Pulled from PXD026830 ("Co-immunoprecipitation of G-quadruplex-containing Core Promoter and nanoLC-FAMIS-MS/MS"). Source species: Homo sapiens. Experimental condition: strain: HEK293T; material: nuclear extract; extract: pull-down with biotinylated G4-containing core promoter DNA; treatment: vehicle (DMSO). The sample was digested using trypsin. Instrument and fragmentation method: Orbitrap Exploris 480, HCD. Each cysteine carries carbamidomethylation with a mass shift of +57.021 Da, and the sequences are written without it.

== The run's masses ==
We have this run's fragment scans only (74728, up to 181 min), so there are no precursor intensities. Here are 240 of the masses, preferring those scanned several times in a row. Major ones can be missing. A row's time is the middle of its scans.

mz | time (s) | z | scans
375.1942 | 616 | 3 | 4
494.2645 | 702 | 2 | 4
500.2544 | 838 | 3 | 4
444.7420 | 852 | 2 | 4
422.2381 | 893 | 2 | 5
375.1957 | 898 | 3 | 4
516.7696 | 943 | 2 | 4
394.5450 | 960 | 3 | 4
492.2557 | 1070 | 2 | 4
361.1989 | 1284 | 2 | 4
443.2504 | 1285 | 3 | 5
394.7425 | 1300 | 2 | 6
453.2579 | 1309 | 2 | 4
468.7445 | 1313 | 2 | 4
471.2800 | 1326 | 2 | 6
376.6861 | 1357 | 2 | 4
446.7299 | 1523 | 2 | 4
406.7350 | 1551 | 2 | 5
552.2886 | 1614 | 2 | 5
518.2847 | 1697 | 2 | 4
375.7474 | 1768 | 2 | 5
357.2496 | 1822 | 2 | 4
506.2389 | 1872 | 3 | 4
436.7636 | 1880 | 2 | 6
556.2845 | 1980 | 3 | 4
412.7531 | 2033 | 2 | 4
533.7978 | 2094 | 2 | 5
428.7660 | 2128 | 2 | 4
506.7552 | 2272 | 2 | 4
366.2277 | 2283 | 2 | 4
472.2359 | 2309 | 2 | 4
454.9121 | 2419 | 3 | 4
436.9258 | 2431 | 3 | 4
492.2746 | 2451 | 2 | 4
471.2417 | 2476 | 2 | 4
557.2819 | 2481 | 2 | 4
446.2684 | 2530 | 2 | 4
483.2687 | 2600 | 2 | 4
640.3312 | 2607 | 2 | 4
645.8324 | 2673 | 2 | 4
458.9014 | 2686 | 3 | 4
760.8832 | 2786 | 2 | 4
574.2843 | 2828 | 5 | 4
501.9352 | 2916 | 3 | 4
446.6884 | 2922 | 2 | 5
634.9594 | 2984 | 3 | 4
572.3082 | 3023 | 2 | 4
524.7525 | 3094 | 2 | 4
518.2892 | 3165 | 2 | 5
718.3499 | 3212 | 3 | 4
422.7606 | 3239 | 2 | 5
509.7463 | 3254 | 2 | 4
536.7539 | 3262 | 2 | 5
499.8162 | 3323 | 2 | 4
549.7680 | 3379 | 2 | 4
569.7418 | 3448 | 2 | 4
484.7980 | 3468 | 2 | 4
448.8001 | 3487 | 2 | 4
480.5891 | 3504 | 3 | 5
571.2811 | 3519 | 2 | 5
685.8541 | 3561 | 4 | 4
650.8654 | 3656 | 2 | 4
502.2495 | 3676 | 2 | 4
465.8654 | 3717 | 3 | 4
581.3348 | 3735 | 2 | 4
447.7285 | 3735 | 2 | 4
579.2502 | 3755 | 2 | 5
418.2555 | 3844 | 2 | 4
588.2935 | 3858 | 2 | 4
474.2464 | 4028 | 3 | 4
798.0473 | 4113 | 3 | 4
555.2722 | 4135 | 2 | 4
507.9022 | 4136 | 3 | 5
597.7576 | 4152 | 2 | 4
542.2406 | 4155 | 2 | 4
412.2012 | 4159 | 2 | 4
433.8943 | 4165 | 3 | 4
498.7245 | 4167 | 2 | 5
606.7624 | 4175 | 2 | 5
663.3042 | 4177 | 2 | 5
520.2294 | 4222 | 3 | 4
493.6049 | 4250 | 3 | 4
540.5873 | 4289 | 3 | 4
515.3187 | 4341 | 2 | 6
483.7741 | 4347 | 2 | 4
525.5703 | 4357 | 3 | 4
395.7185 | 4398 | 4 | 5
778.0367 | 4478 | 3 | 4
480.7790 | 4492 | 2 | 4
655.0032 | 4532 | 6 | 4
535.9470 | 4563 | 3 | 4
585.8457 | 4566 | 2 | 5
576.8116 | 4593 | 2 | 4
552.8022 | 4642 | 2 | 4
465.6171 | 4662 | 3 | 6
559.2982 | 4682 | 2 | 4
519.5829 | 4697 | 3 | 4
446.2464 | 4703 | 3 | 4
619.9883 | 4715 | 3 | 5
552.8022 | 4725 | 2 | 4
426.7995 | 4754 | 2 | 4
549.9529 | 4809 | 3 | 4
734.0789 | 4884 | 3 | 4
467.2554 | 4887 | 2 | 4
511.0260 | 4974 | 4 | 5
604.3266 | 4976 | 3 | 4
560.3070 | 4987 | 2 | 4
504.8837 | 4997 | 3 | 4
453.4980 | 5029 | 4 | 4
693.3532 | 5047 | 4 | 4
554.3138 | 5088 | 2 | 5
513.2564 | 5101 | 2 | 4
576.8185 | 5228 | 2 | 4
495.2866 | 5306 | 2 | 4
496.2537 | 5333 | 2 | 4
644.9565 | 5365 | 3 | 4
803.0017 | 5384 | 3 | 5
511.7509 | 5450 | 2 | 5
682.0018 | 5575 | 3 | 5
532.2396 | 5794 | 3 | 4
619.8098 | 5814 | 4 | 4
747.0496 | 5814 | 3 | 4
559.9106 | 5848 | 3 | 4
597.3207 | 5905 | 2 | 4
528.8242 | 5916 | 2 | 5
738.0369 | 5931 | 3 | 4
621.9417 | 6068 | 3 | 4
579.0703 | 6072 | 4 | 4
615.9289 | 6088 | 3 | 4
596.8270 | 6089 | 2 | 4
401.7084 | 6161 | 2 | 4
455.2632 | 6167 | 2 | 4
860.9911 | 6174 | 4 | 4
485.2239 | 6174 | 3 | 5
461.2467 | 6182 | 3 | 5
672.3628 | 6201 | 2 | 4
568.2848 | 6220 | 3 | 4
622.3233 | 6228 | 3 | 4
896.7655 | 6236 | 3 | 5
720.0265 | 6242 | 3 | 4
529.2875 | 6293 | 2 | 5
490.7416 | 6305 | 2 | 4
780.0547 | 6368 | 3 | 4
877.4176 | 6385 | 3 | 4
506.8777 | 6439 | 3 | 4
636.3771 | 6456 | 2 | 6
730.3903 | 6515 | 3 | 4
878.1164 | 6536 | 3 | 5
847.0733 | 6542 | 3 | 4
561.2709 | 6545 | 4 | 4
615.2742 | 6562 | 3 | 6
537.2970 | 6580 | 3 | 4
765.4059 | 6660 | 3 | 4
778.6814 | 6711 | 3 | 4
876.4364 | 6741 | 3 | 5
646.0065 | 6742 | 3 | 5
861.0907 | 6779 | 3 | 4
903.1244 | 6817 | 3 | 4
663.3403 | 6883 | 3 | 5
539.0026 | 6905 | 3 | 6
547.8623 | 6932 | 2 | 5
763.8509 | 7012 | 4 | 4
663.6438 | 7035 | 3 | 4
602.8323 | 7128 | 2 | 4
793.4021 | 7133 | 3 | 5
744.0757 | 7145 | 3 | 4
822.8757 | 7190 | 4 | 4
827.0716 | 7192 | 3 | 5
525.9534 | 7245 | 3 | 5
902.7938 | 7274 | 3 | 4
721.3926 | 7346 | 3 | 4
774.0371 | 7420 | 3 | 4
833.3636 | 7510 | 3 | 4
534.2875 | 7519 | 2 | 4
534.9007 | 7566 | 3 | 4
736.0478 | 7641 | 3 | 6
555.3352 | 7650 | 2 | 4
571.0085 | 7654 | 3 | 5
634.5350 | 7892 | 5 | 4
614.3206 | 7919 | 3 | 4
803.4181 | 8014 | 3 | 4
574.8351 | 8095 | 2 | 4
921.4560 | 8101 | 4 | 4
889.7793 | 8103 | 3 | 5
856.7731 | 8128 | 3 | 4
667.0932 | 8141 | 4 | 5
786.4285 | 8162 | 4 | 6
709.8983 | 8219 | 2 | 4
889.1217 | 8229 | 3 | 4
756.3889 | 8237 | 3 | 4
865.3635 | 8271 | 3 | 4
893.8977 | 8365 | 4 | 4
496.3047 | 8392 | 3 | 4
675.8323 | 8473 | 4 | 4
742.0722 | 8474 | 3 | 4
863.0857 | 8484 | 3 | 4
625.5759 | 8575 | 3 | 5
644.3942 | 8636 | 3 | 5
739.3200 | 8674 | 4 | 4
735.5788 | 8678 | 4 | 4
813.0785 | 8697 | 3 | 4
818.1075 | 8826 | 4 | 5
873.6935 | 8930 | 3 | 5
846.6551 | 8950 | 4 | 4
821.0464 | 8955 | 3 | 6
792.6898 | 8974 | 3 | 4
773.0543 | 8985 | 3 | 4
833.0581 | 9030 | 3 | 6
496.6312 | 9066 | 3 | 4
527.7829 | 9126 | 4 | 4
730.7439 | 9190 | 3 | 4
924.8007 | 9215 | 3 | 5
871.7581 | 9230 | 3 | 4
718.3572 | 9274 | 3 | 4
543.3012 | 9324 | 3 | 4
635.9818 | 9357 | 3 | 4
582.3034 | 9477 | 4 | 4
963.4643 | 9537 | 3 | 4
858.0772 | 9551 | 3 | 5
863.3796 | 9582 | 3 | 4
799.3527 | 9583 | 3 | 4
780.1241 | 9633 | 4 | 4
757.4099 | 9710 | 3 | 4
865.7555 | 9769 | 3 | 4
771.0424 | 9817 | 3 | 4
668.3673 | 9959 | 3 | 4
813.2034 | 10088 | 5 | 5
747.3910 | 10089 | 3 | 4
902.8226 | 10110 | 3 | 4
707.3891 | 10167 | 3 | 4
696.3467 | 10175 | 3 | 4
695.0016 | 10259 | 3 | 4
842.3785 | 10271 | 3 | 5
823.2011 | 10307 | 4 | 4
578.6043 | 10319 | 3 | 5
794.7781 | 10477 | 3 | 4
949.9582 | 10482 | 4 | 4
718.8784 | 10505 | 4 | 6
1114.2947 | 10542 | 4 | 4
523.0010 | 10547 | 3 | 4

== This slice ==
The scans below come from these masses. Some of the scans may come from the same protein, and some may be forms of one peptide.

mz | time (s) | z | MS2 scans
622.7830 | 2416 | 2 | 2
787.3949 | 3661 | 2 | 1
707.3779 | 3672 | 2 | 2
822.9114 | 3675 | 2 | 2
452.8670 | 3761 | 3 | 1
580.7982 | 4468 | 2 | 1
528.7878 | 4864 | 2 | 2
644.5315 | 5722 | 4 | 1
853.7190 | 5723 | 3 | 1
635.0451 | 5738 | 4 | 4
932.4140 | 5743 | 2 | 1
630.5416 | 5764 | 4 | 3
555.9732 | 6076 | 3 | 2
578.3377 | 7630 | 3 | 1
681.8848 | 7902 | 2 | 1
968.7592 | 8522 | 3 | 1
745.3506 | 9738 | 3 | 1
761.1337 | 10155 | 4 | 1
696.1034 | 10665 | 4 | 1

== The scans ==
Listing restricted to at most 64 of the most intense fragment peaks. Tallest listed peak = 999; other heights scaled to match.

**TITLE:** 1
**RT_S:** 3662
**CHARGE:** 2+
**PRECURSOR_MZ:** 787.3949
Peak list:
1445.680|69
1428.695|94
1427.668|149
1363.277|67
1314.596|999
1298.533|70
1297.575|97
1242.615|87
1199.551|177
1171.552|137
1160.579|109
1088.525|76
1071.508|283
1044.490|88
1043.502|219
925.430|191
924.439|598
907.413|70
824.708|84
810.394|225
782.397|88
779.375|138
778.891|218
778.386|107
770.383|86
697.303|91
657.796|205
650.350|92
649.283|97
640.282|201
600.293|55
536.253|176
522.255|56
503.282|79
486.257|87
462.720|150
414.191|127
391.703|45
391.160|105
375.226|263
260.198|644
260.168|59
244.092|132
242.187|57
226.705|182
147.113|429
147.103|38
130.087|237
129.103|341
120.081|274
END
ID: CPRPEGLNFQDLK (confident)
Source protein: Replication protein A 32 kDa subunit (RPA2, P15927)
Peak identities: F immonium (120.081), y1-H2O (129.103), y1-NH3 (130.087), y1 (147.113), y2-H2O (242.187), internal-QD (244.092), y2 (260.198), y3 (375.226), internal-FQD (391.160), b3 (414.191), b8^2+ (462.720), y4-NH3 (486.257), y4 (503.282), b9^2+ (536.253), b10^2+ (600.293), b5 (640.282), b11-NH3^2+ (649.283), y5 (650.350), b11^2+ (657.796), b6 (697.303), prec-H2O^2+ (778.386), prec-NH3^2+ (778.891), a7 (782.397), b7 (810.394), b8-NH3 (907.413), b8 (924.439), a9 (1043.502), b9 (1071.508), y10 (1160.579), b10 (1199.551), b11-NH3 (1297.575), b11 (1314.596), b12 (1427.668)

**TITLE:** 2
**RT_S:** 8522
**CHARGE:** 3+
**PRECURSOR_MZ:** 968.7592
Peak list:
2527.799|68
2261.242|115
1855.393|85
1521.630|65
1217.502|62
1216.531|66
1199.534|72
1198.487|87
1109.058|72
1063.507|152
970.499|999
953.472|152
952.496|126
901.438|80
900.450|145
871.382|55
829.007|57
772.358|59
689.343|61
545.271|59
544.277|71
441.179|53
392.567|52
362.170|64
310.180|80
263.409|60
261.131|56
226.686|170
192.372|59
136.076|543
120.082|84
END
ID: TPYTMSYGDSLYYNNAYGALDAYYK (fairly confident)
Source protein: RNA-binding protein 4 (RBM4, Q9BWF3)
Peak identities: Y immonium (136.076), y2 (310.180), b3 (362.170), internal-YYN (441.179), y4 (544.277), y8 (900.450), y15^2+ (901.438), y9 (1063.507), b11-H2O (1198.487), b11 (1216.531)

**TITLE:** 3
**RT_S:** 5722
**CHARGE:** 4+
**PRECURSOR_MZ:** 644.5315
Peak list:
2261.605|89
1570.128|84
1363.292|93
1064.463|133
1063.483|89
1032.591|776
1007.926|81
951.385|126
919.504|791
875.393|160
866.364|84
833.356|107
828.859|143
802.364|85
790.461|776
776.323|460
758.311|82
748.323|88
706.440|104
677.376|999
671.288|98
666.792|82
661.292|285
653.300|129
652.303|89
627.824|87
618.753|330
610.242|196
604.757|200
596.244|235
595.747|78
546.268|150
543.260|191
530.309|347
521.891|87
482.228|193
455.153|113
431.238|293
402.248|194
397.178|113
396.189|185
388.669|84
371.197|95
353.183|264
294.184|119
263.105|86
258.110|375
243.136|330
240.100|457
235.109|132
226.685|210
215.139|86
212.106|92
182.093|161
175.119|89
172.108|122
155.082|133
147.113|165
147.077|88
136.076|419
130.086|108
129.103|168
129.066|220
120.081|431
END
ID: QAVDFLSNEGHIYSTVDDDHFK with a calcium ion in place of two protons (+37.947 Da); the site is not settled (fairly confident)
Source protein: Replication protein A 32 kDa subunit (RPA2, P15927)
Peak identities: F immonium (120.081), y1-H2O (129.103), y1-NH3 (130.086), Y immonium (136.076), y1 (147.113), a2 (172.108), b2-H2O (182.093), y2 (294.184), y6^2+ (388.669), b4-H2O (396.189), b4-NH3 (397.178), y3 (431.238), b5-H2O (543.260), y4 (546.268), y10-H2O^2+ (604.757), b11-NH3^2+ (610.242), b11^2+ (618.753), y5 (661.292), b12-NH3^2+ (666.792), b13-NH3^2+ (748.323), y6-H2O (758.311), y6 (776.323), y7 (875.393), y16^2+ (951.385), y17^2+ (1007.926), y9 (1063.483)

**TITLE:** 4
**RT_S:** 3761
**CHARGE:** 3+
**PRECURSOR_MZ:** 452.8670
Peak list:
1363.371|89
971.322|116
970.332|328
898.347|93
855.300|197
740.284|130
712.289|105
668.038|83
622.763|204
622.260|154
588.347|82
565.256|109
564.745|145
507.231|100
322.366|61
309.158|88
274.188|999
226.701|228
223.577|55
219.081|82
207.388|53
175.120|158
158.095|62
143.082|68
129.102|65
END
ID: IDDMTAAPMDVR with a sodium ion in place of a proton (+21.982 Da) (unlocalised) (tentative)
Source protein: Replication protein A 32 kDa subunit (RPA2, P15927), if the peptide is right
Peak identities: internal-AA (143.082), y1-NH3 (158.095), y1 (175.120), y2 (274.188), y5^2+ (309.158), y10^2+ (564.745), y11^2+ (622.260), y11^2+ isotope (622.763)

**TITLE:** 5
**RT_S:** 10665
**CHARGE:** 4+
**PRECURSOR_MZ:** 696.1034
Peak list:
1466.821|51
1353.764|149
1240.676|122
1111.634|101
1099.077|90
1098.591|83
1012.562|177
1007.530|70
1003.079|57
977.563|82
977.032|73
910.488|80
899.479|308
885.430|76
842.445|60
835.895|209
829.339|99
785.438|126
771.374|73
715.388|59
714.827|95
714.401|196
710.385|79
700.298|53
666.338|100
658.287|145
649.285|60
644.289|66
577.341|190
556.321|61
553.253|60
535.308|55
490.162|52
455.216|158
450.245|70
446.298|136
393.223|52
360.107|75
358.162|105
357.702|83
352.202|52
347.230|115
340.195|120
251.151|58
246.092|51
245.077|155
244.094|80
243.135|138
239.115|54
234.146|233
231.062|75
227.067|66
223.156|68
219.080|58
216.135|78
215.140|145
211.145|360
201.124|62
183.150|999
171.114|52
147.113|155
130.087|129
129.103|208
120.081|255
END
ID: PLEDMNEFTTHILEVINAHMVLSK (confident)
Source protein: Replication protein A 32 kDa subunit (RPA2, P15927)
Peak identities: F immonium (120.081), y1-H2O (129.103), y1-NH3 (130.087), y1 (147.113), a2 (183.150), internal-LS (201.124), b2 (211.145), y4-NH3^2+ (215.140), y2-H2O (216.135), internal-HI-CO (223.156), internal-ED-H2O (227.067), y2 (234.146), internal-TH (239.115), internal-LE (243.135), internal-NE (244.094), internal-ED (245.077), internal-MN (246.092), internal-HI (251.151), y3 (347.230), internal-THI (352.202), y6^2+ (357.702), internal-LED (358.162), y7^2+ (393.223), y4 (446.298), y8^2+ (450.245), b4 (455.216), internal-EDMN (490.162), y14^3+ (535.308), y10^2+ (556.321), y5 (577.341), b11-H2O^2+ (649.285), b11^2+ (658.287), b6 (700.298), y6 (714.401), b12^2+ (714.827), b13^2+ (771.374), y7 (785.438), b7 (829.339), b14^2+ (835.895), b15^2+ (885.430), y8 (899.479), y17^2+ (977.032), y9 (1012.562), y19^2+ (1098.591), y10 (1111.634), y11 (1240.676), y12 (1353.764)

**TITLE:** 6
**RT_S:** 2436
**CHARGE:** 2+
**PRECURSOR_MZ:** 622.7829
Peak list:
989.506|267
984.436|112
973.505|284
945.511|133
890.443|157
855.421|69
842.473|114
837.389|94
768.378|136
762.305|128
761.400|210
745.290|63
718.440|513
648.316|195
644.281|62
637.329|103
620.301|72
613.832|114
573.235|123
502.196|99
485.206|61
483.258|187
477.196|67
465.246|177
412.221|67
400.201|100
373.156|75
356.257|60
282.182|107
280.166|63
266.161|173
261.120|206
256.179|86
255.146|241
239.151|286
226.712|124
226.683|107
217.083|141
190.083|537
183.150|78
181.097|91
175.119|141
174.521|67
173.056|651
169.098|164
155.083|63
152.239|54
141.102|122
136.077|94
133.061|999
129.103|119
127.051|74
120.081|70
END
ID: APISNPGMSEAGN (confident)
Source protein: Replication protein A 32 kDa subunit (RPA2, P15927)
Peak identities: y1 (133.061), a2 (141.102), internal-PG (155.083), b2 (169.098), y2-NH3 (173.056), y2 (190.083), internal-SE (217.083), y3 (261.120), b3 (282.182), internal-PGMS (373.156), internal-PISN (412.221), b5-H2O (465.246), y5 (477.196), b5 (483.258), internal-PGMSE (502.196), internal-PGMSEA (573.235), b7-NH3 (620.301), b7 (637.329), y8-NH3 (745.290), y8 (762.305), b8 (768.378), b9-H2O (837.389)

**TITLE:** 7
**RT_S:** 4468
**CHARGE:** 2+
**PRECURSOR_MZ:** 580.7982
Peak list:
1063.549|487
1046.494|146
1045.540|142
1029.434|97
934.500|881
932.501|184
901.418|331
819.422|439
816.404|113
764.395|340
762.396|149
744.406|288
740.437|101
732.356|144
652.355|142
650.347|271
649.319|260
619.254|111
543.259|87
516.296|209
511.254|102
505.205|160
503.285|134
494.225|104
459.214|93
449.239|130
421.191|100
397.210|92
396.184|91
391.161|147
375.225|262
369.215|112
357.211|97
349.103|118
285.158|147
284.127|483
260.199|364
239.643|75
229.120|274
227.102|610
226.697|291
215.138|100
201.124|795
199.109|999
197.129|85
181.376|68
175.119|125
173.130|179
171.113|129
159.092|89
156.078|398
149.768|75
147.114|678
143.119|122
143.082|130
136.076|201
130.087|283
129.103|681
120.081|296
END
Relative to scan 1, this peptide measures about 413.19 Da lighter. Shared peaks include that scan's y1, y2, y3, y4 and y5. Shifted by that mass: that scan's b7 to 397.210 (b4 here), b8 to 511.254 (b5 here), b11 to 901.418 (b8 here).
ID: PEGLNFQDLK (confident)
Source protein: Replication protein A 32 kDa subunit (RPA2, P15927)
Peak identities: F immonium (120.081), y1-H2O (129.103), y1-NH3 (130.087), internal-GL-CO (143.119), y1 (147.114), internal-GL (171.113), a2 (199.109), internal-DL-CO (201.124), b2 (227.102), internal-DL (229.120), y2 (260.199), b3 (284.127), internal-GLN (285.158), y3-H2O (357.211), a4 (369.215), y3 (375.225), internal-FQD (391.161), b4 (397.210), b5-NH3 (494.225), y4 (503.285), internal-NFQD (505.205), b5 (511.254), y5 (650.347), y6 (764.395), b8 (901.418), y8 (934.500), y9-H2O (1045.540), y9 (1063.549)

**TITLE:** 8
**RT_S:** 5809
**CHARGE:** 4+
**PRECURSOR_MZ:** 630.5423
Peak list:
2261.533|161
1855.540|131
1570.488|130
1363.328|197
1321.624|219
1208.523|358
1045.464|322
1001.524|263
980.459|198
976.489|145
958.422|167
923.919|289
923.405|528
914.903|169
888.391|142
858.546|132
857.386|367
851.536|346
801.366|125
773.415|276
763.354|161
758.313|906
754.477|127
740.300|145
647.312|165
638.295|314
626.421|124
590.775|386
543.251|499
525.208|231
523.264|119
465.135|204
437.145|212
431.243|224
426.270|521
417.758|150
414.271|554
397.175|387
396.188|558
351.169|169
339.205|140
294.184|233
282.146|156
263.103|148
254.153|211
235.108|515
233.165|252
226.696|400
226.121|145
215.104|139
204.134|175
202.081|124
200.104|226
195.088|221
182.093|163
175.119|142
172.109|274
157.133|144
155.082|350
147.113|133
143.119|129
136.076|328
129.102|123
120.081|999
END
ID: QAVDFLSNEGHIYSTVD(-18.01)DDHFK (doubtful) or QAVDFLSNEGHIYSTVDD(-18.01)DHFK (doubtful) or QAVDFLSNEGHIYSTVDDD(-18.01)HFK (doubtful)
The doubt is over which residue is modified.
Source protein: Replication protein A 32 kDa subunit (RPA2, P15927)
Peak identities, taking the likeliest candidate: F immonium (120.081), y1-H2O (129.102), Y immonium (136.076), y1 (147.113), a2 (172.109), b2-H2O (182.093), internal-GH (195.088), b2 (200.104), internal-SN (202.081), internal-VD (215.104), internal-DF-CO (235.108), internal-DF (263.103), b3-NH3 (282.146), y2 (294.184), b4-H2O (396.188), b4-NH3 (397.175), y3 (431.243), b5-H2O (543.251), b11-H2O^2+ (590.775), b12-H2O^2+ (647.312), y6-H2O (740.300), y6 (758.313), y7 (857.386), y16-NH3^2+ (914.903), y16^2+ (923.405), y8 (958.422), y9 (1045.464), y10 (1208.523), y11 (1321.624)

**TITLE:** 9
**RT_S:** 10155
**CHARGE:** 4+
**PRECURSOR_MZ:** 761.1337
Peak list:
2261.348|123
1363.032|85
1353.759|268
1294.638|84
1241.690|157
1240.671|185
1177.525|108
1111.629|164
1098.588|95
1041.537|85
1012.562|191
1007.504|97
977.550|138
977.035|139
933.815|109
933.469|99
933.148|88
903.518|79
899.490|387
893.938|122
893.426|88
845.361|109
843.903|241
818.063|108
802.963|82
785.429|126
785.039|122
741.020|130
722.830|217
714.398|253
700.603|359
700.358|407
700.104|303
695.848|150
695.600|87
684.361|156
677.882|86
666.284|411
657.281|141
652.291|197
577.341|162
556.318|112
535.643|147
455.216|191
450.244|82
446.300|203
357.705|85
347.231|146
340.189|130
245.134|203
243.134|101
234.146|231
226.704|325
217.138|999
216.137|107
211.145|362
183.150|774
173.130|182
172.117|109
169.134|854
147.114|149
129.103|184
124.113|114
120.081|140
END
Compared with scan 5, this peptide measures about 260.12 Da heavier. Shared peaks include scan 5's y8^2+, y9, y10, y10^2+, y11, y12, y17^2+ and y19^2+.
ID: IMPLEDM(+15.99)NEFTTHILEVINAHMVLSK (confident)
Source protein: Replication protein A 32 kDa subunit (RPA2, P15927)
Peak identities: F immonium (120.081), y1-H2O (129.103), y1 (147.114), y2-H2O (216.137), a2 (217.138), y2 (234.146), b2 (245.134), internal-PLE (340.189), y3 (347.231), y6^2+ (357.705), y4 (446.300), y8^2+ (450.244), internal-PLED (455.216), y10^2+ (556.318), y5 (577.341), y24^4+ (700.104), y24^4+ isotope (700.358), y24^4+ 2nd isotope (700.603), y6 (714.398), y7 (785.429), y8 (899.490), y16^2+ (903.518), y24^3+ (933.148), y17^2+ (977.035), y9 (1012.562), y18^2+ (1041.537), y19^2+ (1098.588), y10 (1111.629), y11 (1240.671), y12 (1353.759)

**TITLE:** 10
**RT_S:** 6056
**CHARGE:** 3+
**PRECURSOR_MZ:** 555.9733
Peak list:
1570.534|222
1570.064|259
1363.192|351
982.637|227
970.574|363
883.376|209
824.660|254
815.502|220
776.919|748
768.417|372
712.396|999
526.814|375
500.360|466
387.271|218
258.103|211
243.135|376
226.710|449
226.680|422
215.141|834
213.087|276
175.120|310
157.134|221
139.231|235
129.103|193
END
ID: unidentified

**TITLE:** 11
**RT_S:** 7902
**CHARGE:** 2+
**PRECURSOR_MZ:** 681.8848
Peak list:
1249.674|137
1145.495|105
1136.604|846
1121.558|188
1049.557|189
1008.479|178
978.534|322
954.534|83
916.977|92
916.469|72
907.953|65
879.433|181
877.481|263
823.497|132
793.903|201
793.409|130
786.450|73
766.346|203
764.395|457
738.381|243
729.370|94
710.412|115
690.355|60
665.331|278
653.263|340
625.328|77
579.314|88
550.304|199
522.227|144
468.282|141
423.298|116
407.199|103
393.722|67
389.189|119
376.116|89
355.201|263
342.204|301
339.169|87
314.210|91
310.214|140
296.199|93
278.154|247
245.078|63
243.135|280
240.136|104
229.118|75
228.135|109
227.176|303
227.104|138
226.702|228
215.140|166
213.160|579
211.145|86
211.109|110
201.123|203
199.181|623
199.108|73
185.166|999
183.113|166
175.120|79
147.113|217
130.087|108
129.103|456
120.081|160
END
ID: LLSATLVDEVFR (confident)
Source protein: Replication protein A 32 kDa subunit (RPA2, P15927)
Peak identities: F immonium (120.081), y1 (175.120), a2 (199.181), b2 (227.176), b3-H2O (296.199), b3 (314.210), b5-H2O (468.282), y4 (550.304), y5 (665.331), y6 (764.395), y7 (877.481), y8 (978.534), y9 (1049.557), y10 (1136.604), y11 (1249.674)

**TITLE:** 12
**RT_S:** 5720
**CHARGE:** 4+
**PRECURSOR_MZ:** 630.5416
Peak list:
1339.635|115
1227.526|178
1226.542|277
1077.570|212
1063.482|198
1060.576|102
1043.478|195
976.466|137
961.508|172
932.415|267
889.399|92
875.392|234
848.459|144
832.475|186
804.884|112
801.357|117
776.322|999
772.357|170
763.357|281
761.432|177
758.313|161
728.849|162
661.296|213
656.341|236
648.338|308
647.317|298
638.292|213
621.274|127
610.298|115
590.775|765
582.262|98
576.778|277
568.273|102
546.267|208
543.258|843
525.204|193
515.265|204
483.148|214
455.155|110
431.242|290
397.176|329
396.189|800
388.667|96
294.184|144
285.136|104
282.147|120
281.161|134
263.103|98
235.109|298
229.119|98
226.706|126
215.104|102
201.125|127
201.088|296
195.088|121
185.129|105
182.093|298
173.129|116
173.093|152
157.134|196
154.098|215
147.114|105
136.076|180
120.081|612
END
ID: QAVD(-18.01)FLSNEGHIYSTVDDDHFK (doubtful) or QAVDFLS(-18.01)NEGHIYSTVDDDHFK (doubtful) or QAVDFLSNE(-18.01)GHIYSTVDDDHFK (doubtful)
The doubt is over which residue is modified.
Source protein: Replication protein A 32 kDa subunit (RPA2, P15927), if the peptide is right
Peak identities, taking the likeliest candidate: F immonium (120.081), Y immonium (136.076), y1 (147.114), internal-LS-CO (173.129), b2-H2O (182.093), internal-GH (195.088), internal-LS (201.125), internal-VD (215.104), b3-H2O (281.161), b3-NH3 (282.147), internal-HF (285.136), y2 (294.184), y6^2+ (388.667), b4 (396.189), y3 (431.242), internal-DDDH (483.148), a5 (515.265), b5 (543.258), y4 (546.267), b11-NH3^2+ (582.262), b11^2+ (590.775), b12^2+ (647.317), b6 (656.341), y5 (661.296), b13^2+ (728.849), y6-H2O (758.313), b14-H2O^2+ (763.357), b14^2+ (772.357), y6 (776.322), y7 (875.392), y16^2+ (932.415), b10 (1043.478), y9 (1063.482), y10 (1226.542), y11 (1339.635)

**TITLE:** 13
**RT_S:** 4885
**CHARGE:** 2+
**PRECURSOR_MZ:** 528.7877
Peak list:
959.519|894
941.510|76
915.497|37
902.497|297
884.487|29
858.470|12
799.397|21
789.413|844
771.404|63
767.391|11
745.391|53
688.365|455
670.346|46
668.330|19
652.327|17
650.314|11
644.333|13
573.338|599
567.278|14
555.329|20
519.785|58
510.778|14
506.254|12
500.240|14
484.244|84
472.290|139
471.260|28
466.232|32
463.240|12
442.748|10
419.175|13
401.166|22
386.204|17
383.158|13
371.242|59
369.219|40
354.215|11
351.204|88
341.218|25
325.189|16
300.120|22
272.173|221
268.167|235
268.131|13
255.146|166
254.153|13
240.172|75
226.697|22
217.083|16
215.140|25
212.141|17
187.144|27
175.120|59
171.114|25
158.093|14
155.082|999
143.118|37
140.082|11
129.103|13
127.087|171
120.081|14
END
ID: AVPGEVDTLR (fairly confident)
Source protein: Alpha-protein kinase 3 (ALPK3, Q96L96)
Peak identities: a2 (143.118), y1-NH3 (158.093), b2 (171.114), y1 (175.120), a3 (240.172), internal-VPG (254.153), b3 (268.167), b4 (325.189), y3-H2O (371.242), y7-H2O^2+ (386.204), internal-GEVD (401.166), prec-H2O^2+ (519.785), b7-H2O (650.314), b7 (668.330), y7-H2O (771.404), y7 (789.413)

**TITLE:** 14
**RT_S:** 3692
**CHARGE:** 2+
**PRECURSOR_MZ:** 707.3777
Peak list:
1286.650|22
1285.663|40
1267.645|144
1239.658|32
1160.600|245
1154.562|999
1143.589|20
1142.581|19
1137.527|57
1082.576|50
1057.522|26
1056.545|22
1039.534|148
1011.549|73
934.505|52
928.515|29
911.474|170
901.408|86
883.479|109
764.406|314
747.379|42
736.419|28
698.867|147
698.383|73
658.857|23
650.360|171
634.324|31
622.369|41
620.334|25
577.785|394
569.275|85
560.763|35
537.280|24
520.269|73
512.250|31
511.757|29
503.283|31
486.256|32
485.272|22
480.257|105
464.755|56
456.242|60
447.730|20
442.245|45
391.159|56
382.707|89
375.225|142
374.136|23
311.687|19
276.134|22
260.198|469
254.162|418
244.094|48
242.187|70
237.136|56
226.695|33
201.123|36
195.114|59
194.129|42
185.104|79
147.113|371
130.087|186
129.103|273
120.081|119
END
Relative to scan 1, the neutral mass is about 160.03 Da lighter. Shared peaks include that scan's y1, y2, y3, y4 and y10. Moved by the same mass: that scan's b3 to 254.162 (b2 here), b5 to 480.257 (b4 here), b6 to 537.280 (b5 here), b7 to 650.360 (b6 here), b8 to 764.406 (b7 here).
ID: PRPEGLNFQDLK (confident)
Source protein: Replication protein A 32 kDa subunit (RPA2, P15927)
Peak identities: F immonium (120.081), y1-H2O (129.103), y1-NH3 (130.087), y1 (147.113), b2-NH3 (237.136), y2-H2O (242.187), internal-QD (244.094), b2 (254.162), y2 (260.198), internal-FQ (276.134), y3 (375.225), b7^2+ (382.707), internal-FQD (391.159), b8-NH3^2+ (447.730), b8^2+ (456.242), b4 (480.257), y4-H2O (485.272), y4-NH3 (486.256), y4 (503.283), b9-NH3^2+ (511.757), b9^2+ (520.269), b5 (537.280), b10-NH3^2+ (569.275), b10^2+ (577.785), a6 (622.369), b11^2+ (634.324), b6 (650.360), y11^2+ (658.857), prec-NH3^2+ (698.867), b7-NH3 (747.379), b7 (764.406), a8 (883.479), b8 (911.474), y8 (934.505), b9 (1039.534), b10-NH3 (1137.527), y10-H2O (1142.581), y10-H2O isotope (1143.589), b10 (1154.562), y10 (1160.600), a11 (1239.658), b11 (1267.645)

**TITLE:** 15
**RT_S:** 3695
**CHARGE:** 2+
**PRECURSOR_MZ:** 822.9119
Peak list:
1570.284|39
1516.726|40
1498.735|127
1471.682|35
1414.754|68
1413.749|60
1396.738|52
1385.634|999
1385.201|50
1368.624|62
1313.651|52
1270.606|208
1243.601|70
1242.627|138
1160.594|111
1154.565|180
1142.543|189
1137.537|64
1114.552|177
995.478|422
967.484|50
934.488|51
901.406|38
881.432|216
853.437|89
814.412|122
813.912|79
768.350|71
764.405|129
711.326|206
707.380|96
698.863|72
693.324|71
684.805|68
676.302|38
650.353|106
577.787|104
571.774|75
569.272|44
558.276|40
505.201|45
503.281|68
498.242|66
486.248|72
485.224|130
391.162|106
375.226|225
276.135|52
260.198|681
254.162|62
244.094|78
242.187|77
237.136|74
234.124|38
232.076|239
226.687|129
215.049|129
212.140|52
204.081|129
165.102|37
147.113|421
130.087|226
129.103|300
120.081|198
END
Against scan 1, the neutral mass is about 71.03 Da heavier. Recurring here: scan 1's y1, y2, y3, y4, y5 and y10. Moved by the same mass: that scan's b3 to 485.224 (b4 here), b5 to 711.326 (b6 here), b6 to 768.350 (b7 here), b7 to 881.432 (b8 here), b8 to 995.478 (b9 here).
ID: ACPRPEGLNFQDLK (confident)
Source protein: Replication protein A 32 kDa subunit (RPA2, P15927)
Peak identities: F immonium (120.081), y1-H2O (129.103), y1-NH3 (130.087), y1 (147.113), a2 (204.081), b2 (232.076), y2-H2O (242.187), internal-QD (244.094), internal-PR (254.162), y2 (260.198), internal-FQ (276.135), y3 (375.226), internal-FQD (391.162), b4 (485.224), b9^2+ (498.242), y4 (503.281), b10^2+ (571.774), y5 (650.353), b12-NH3^2+ (684.805), b12^2+ (693.324), y12-NH3^2+ (698.863), y12^2+ (707.380), b6 (711.326), y6 (764.405), b7 (768.350), prec-H2O^2+ (813.912), prec-NH3^2+ (814.412), a8 (853.437), b8 (881.432), a9 (967.484), b9 (995.478), a10 (1114.552), b10 (1142.543), y10 (1160.594), b11 (1270.606), b12 (1385.634), y12-NH3 (1396.738), y12 (1413.749), y12 isotope (1414.754), b13 (1498.735)

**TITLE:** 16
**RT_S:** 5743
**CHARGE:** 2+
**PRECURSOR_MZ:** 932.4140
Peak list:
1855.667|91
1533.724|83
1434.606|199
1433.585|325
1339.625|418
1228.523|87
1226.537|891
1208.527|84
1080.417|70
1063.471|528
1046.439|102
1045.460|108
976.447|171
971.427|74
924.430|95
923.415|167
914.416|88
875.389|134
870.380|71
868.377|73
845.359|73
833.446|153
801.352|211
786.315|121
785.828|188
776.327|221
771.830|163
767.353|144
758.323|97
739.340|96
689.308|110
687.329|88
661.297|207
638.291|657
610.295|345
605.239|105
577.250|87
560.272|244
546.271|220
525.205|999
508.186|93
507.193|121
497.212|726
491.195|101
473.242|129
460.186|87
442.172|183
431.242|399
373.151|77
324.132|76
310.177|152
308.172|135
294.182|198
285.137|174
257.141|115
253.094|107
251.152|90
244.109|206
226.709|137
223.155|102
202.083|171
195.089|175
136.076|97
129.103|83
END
Compared with scan 3, this peptide measures about 711.28 Da lighter. The peaks in common include scan 3's y2, y3, y4, y5, y6, y7 and y9.
ID: SNEGHIYSTVDDDHFK (confident)
Source protein: Replication protein A 32 kDa subunit (RPA2, P15927)
Peak identities: y1-H2O (129.103), Y immonium (136.076), internal-GH (195.089), b2 (202.083), internal-HI-CO (223.155), internal-HI (251.152), internal-DH (253.094), internal-HF-CO (257.141), internal-HF (285.137), y2 (294.182), internal-GHI (308.172), internal-EGH (324.132), y3 (431.242), a5 (497.212), b5-H2O (507.193), b5-NH3 (508.186), b5 (525.205), y4 (546.271), a6 (610.295), b6 (638.291), y5 (661.297), y6-H2O (758.323), y13^2+ (767.353), y6 (776.327), b14^2+ (785.828), b7 (801.352), b8-H2O (870.380), y7 (875.389), prec-H2O^2+ (923.415), b9-H2O (971.427), y8 (976.447), y9-H2O (1045.460), y9-NH3 (1046.439), y9 (1063.471), y10-H2O (1208.527), y10 (1226.537), y11 (1339.625), b13 (1433.585)

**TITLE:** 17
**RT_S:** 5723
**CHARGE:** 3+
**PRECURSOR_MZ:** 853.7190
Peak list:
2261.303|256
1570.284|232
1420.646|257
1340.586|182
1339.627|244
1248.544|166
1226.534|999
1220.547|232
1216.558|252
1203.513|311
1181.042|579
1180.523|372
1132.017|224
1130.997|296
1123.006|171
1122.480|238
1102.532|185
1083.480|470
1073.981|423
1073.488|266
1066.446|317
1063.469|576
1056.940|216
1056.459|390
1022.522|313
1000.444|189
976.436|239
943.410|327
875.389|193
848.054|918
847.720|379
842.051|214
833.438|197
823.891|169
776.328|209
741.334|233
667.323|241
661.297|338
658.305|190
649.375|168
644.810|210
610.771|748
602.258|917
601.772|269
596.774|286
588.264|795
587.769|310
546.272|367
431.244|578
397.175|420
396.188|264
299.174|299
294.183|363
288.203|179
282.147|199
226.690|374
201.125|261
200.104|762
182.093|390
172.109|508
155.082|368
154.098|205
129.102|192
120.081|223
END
Compared with scan 3, the neutral mass is about 15.96 Da lighter. The peaks in common include that scan's y2, y3, y4, y5, y6, y7 and y9. Moved by the same mass, divided by the ion's charge: that scan's b11^2+ to 610.771, y16^2+ to 943.410.
ID: QAVDFLSNEGHIYSTVDDDHFK, carrying a sodium ion in place of a proton (+21.982 Da) at an undetermined site (fairly confident)
Source protein: Replication protein A 32 kDa subunit (RPA2, P15927)
Peak identities: F immonium (120.081), y1-H2O (129.102), a2 (172.109), b2-H2O (182.093), b2 (200.104), internal-LS (201.125), b3-NH3 (282.147), y2 (294.183), b3 (299.174), b4-H2O (396.188), b4-NH3 (397.175), y3 (431.244), y4 (546.272), b11-H2O^2+ (601.772), b11-NH3^2+ (602.258), b11^2+ (610.771), b12-H2O^2+ (658.305), y5 (661.297), b12^2+ (667.323), y6 (776.328), prec-H2O^3+ (847.720), prec-NH3^3+ (848.054), y7 (875.389), y16^2+ (943.410), y8 (976.436), b19-NH3^2+ (1056.459), y9 (1063.469), b10-NH3 (1066.446), y18^2+ (1073.488), y18^2+ isotope (1073.981), b10 (1083.480), y19-NH3^2+ (1122.480), y19^2+ (1130.997), y20^2+ (1180.523), b11-NH3 (1203.513), b11 (1220.547), y10 (1226.534), y11 (1339.627)

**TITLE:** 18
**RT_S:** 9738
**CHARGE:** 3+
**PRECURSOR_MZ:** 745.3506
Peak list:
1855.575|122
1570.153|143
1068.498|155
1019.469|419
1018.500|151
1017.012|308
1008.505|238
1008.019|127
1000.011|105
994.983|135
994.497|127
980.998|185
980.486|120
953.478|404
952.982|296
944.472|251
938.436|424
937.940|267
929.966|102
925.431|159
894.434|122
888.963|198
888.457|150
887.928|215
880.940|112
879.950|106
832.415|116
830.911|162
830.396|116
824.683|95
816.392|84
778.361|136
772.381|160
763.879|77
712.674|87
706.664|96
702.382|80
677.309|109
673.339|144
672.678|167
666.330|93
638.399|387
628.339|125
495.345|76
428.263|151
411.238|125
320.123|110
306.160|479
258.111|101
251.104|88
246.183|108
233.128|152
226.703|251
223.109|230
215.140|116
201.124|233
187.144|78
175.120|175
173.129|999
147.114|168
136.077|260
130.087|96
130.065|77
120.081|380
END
ID: VPYTDDGLEAIIFTAQGDMR, carrying a sodium ion in place of a proton (+21.982 Da) at an undetermined site (tentative)
Source protein: Replication factor C subunit 2 (RFC2, P35250), if the peptide is right
Peak identities: F immonium (120.081), Y immonium (136.077), y1 (175.120), y2 (306.160), y6 (677.309), y14-NH3^2+ (763.879), y14^2+ (772.381), y7 (778.361), y8 (925.431), y17^2+ (937.940), y17^2+ isotope (938.436), y18^2+ (1019.469)

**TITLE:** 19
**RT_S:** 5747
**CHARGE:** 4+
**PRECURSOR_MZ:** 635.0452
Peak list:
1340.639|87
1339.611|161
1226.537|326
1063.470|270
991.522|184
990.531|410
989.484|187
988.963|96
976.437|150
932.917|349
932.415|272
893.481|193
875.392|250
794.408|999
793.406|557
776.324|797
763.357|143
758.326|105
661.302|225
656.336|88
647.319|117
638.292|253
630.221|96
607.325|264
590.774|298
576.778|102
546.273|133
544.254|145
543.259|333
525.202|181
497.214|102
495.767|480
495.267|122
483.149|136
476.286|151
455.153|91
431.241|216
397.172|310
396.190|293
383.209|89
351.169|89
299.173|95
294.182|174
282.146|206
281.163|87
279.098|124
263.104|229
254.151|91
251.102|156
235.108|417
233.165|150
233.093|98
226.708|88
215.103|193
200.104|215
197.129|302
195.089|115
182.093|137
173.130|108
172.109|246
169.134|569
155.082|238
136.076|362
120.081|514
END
Compared with scan 17, the neutral mass is about 21.98 Da lighter. Shared peaks include scan 17's y4, y5, y6, y7, y8, y9, y10 and y11. Moved by the same mass, divided by the ion's charge: scan 17's y16^2+ to 932.415.
ID: QAVDFLSNEGHIYSTVDDDHFK (confident)
Source protein: Replication protein A 32 kDa subunit (RPA2, P15927)
Peak identities: F immonium (120.081), Y immonium (136.076), a2 (172.109), b2-H2O (182.093), internal-GH (195.089), b2 (200.104), internal-VD (215.103), internal-YS-H2O (233.093), internal-DF-CO (235.108), internal-YS (251.102), internal-DF (263.104), b3-H2O (281.163), b3-NH3 (282.146), y2 (294.182), b3 (299.173), b4-H2O (396.190), b4-NH3 (397.172), y3 (431.241), internal-DDDH (483.149), b5-H2O (543.259), y4 (546.273), b11-H2O^2+ (590.774), b12-H2O^2+ (647.319), b6-H2O (656.336), y5 (661.302), y6 (776.324), y7 (875.392), y16^2+ (932.415), y16^2+ isotope (932.917), y8 (976.437), y17^2+ (988.963), y9 (1063.470), y10 (1226.537), y11 (1339.611)

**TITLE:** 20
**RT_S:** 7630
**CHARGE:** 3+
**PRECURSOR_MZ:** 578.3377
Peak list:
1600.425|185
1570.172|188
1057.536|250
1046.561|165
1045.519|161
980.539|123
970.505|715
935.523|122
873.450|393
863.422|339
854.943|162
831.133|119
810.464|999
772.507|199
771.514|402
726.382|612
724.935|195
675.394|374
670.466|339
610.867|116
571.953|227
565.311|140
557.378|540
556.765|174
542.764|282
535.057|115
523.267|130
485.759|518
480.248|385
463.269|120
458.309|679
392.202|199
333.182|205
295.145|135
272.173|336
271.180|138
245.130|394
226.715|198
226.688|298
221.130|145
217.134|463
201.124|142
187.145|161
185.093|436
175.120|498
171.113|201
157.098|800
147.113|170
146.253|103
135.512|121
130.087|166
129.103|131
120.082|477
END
ID: IGNVEISQVTIVGIIR plus a sodium ion in place of a proton (+21.982 Da), site not determined (fairly confident)
Source protein: Replication protein A 32 kDa subunit (RPA2, P15927)
Peak identities: b2 (171.113), y1 (175.120), y2-NH3 (271.180), y4 (458.309), y5 (557.378), y6 (670.466), y12^2+ (675.394), y13^2+ (724.935), y7 (771.514), y15^2+ (810.464), b8 (863.422), b10-H2O (1045.519)

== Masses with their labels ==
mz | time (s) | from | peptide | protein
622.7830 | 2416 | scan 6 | APISNPGMSEAGN | RPA2
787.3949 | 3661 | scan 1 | CPRPEGLNFQDLK | RPA2
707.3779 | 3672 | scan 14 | PRPEGLNFQDLK | RPA2
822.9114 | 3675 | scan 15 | ACPRPEGLNFQDLK | RPA2
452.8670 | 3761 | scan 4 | IDDMTAAPMDVR with a sodium ion in place of a proton (+21.982 Da); the site is not settled (only a guess) | RPA2, if the peptide is right
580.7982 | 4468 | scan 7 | PEGLNFQDLK | RPA2
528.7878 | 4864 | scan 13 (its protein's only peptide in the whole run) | AVPGEVDTLR | ALPK3 (rests on one peptide)
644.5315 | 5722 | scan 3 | QAVDFLSNEGHIYSTVDDDHFK with a calcium ion in place of two protons (+37.947 Da) (unlocalised) | RPA2
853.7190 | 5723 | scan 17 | QAVDFLSNEGHIYSTVDDDHFK and a sodium ion in place of a proton (+21.982 Da), position not fixed by the fragments | RPA2
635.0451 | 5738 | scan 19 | QAVDFLSNEGHIYSTVDDDHFK | RPA2
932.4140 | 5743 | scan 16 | SNEGHIYSTVDDDHFK | RPA2
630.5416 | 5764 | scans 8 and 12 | QAVD(-18.01)FLSNEGHIYSTVDDDHFK (only a guess) | RPA2, if the peptide is right
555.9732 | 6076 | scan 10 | not assigned | -
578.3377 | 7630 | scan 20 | IGNVEISQVTIVGIIR, carrying a sodium ion in place of a proton (+21.982 Da) at an undetermined site | RPA2
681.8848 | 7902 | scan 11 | LLSATLVDEVFR | RPA2
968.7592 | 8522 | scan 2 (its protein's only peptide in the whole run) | TPYTMSYGDSLYYNNAYGALDAYYK | RBM4 (rests on one peptide)
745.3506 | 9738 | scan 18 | VPYTDDGLEAIIFTAQGDMR plus a sodium ion in place of a proton (+21.982 Da), site not determined (only a guess) | RFC2, if the peptide is right
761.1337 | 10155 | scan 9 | IMPLEDM(+15.99)NEFTTHILEVINAHMVLSK | RPA2
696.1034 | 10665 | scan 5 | PLEDMNEFTTHILEVINAHMVLSK | RPA2

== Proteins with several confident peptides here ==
- Scans 1, 3, 5, 6, 7, 8, 9, 11, 14, 15, 16, 17, 19 and 20: 11 peptides of Replication protein A 32 kDa subunit (RPA2, P15927). These scans cover residues 54-81, 146-171, 181-193, 218-231 and 244-265 of its 270 residues. Scans 4 and 12 may belong here too.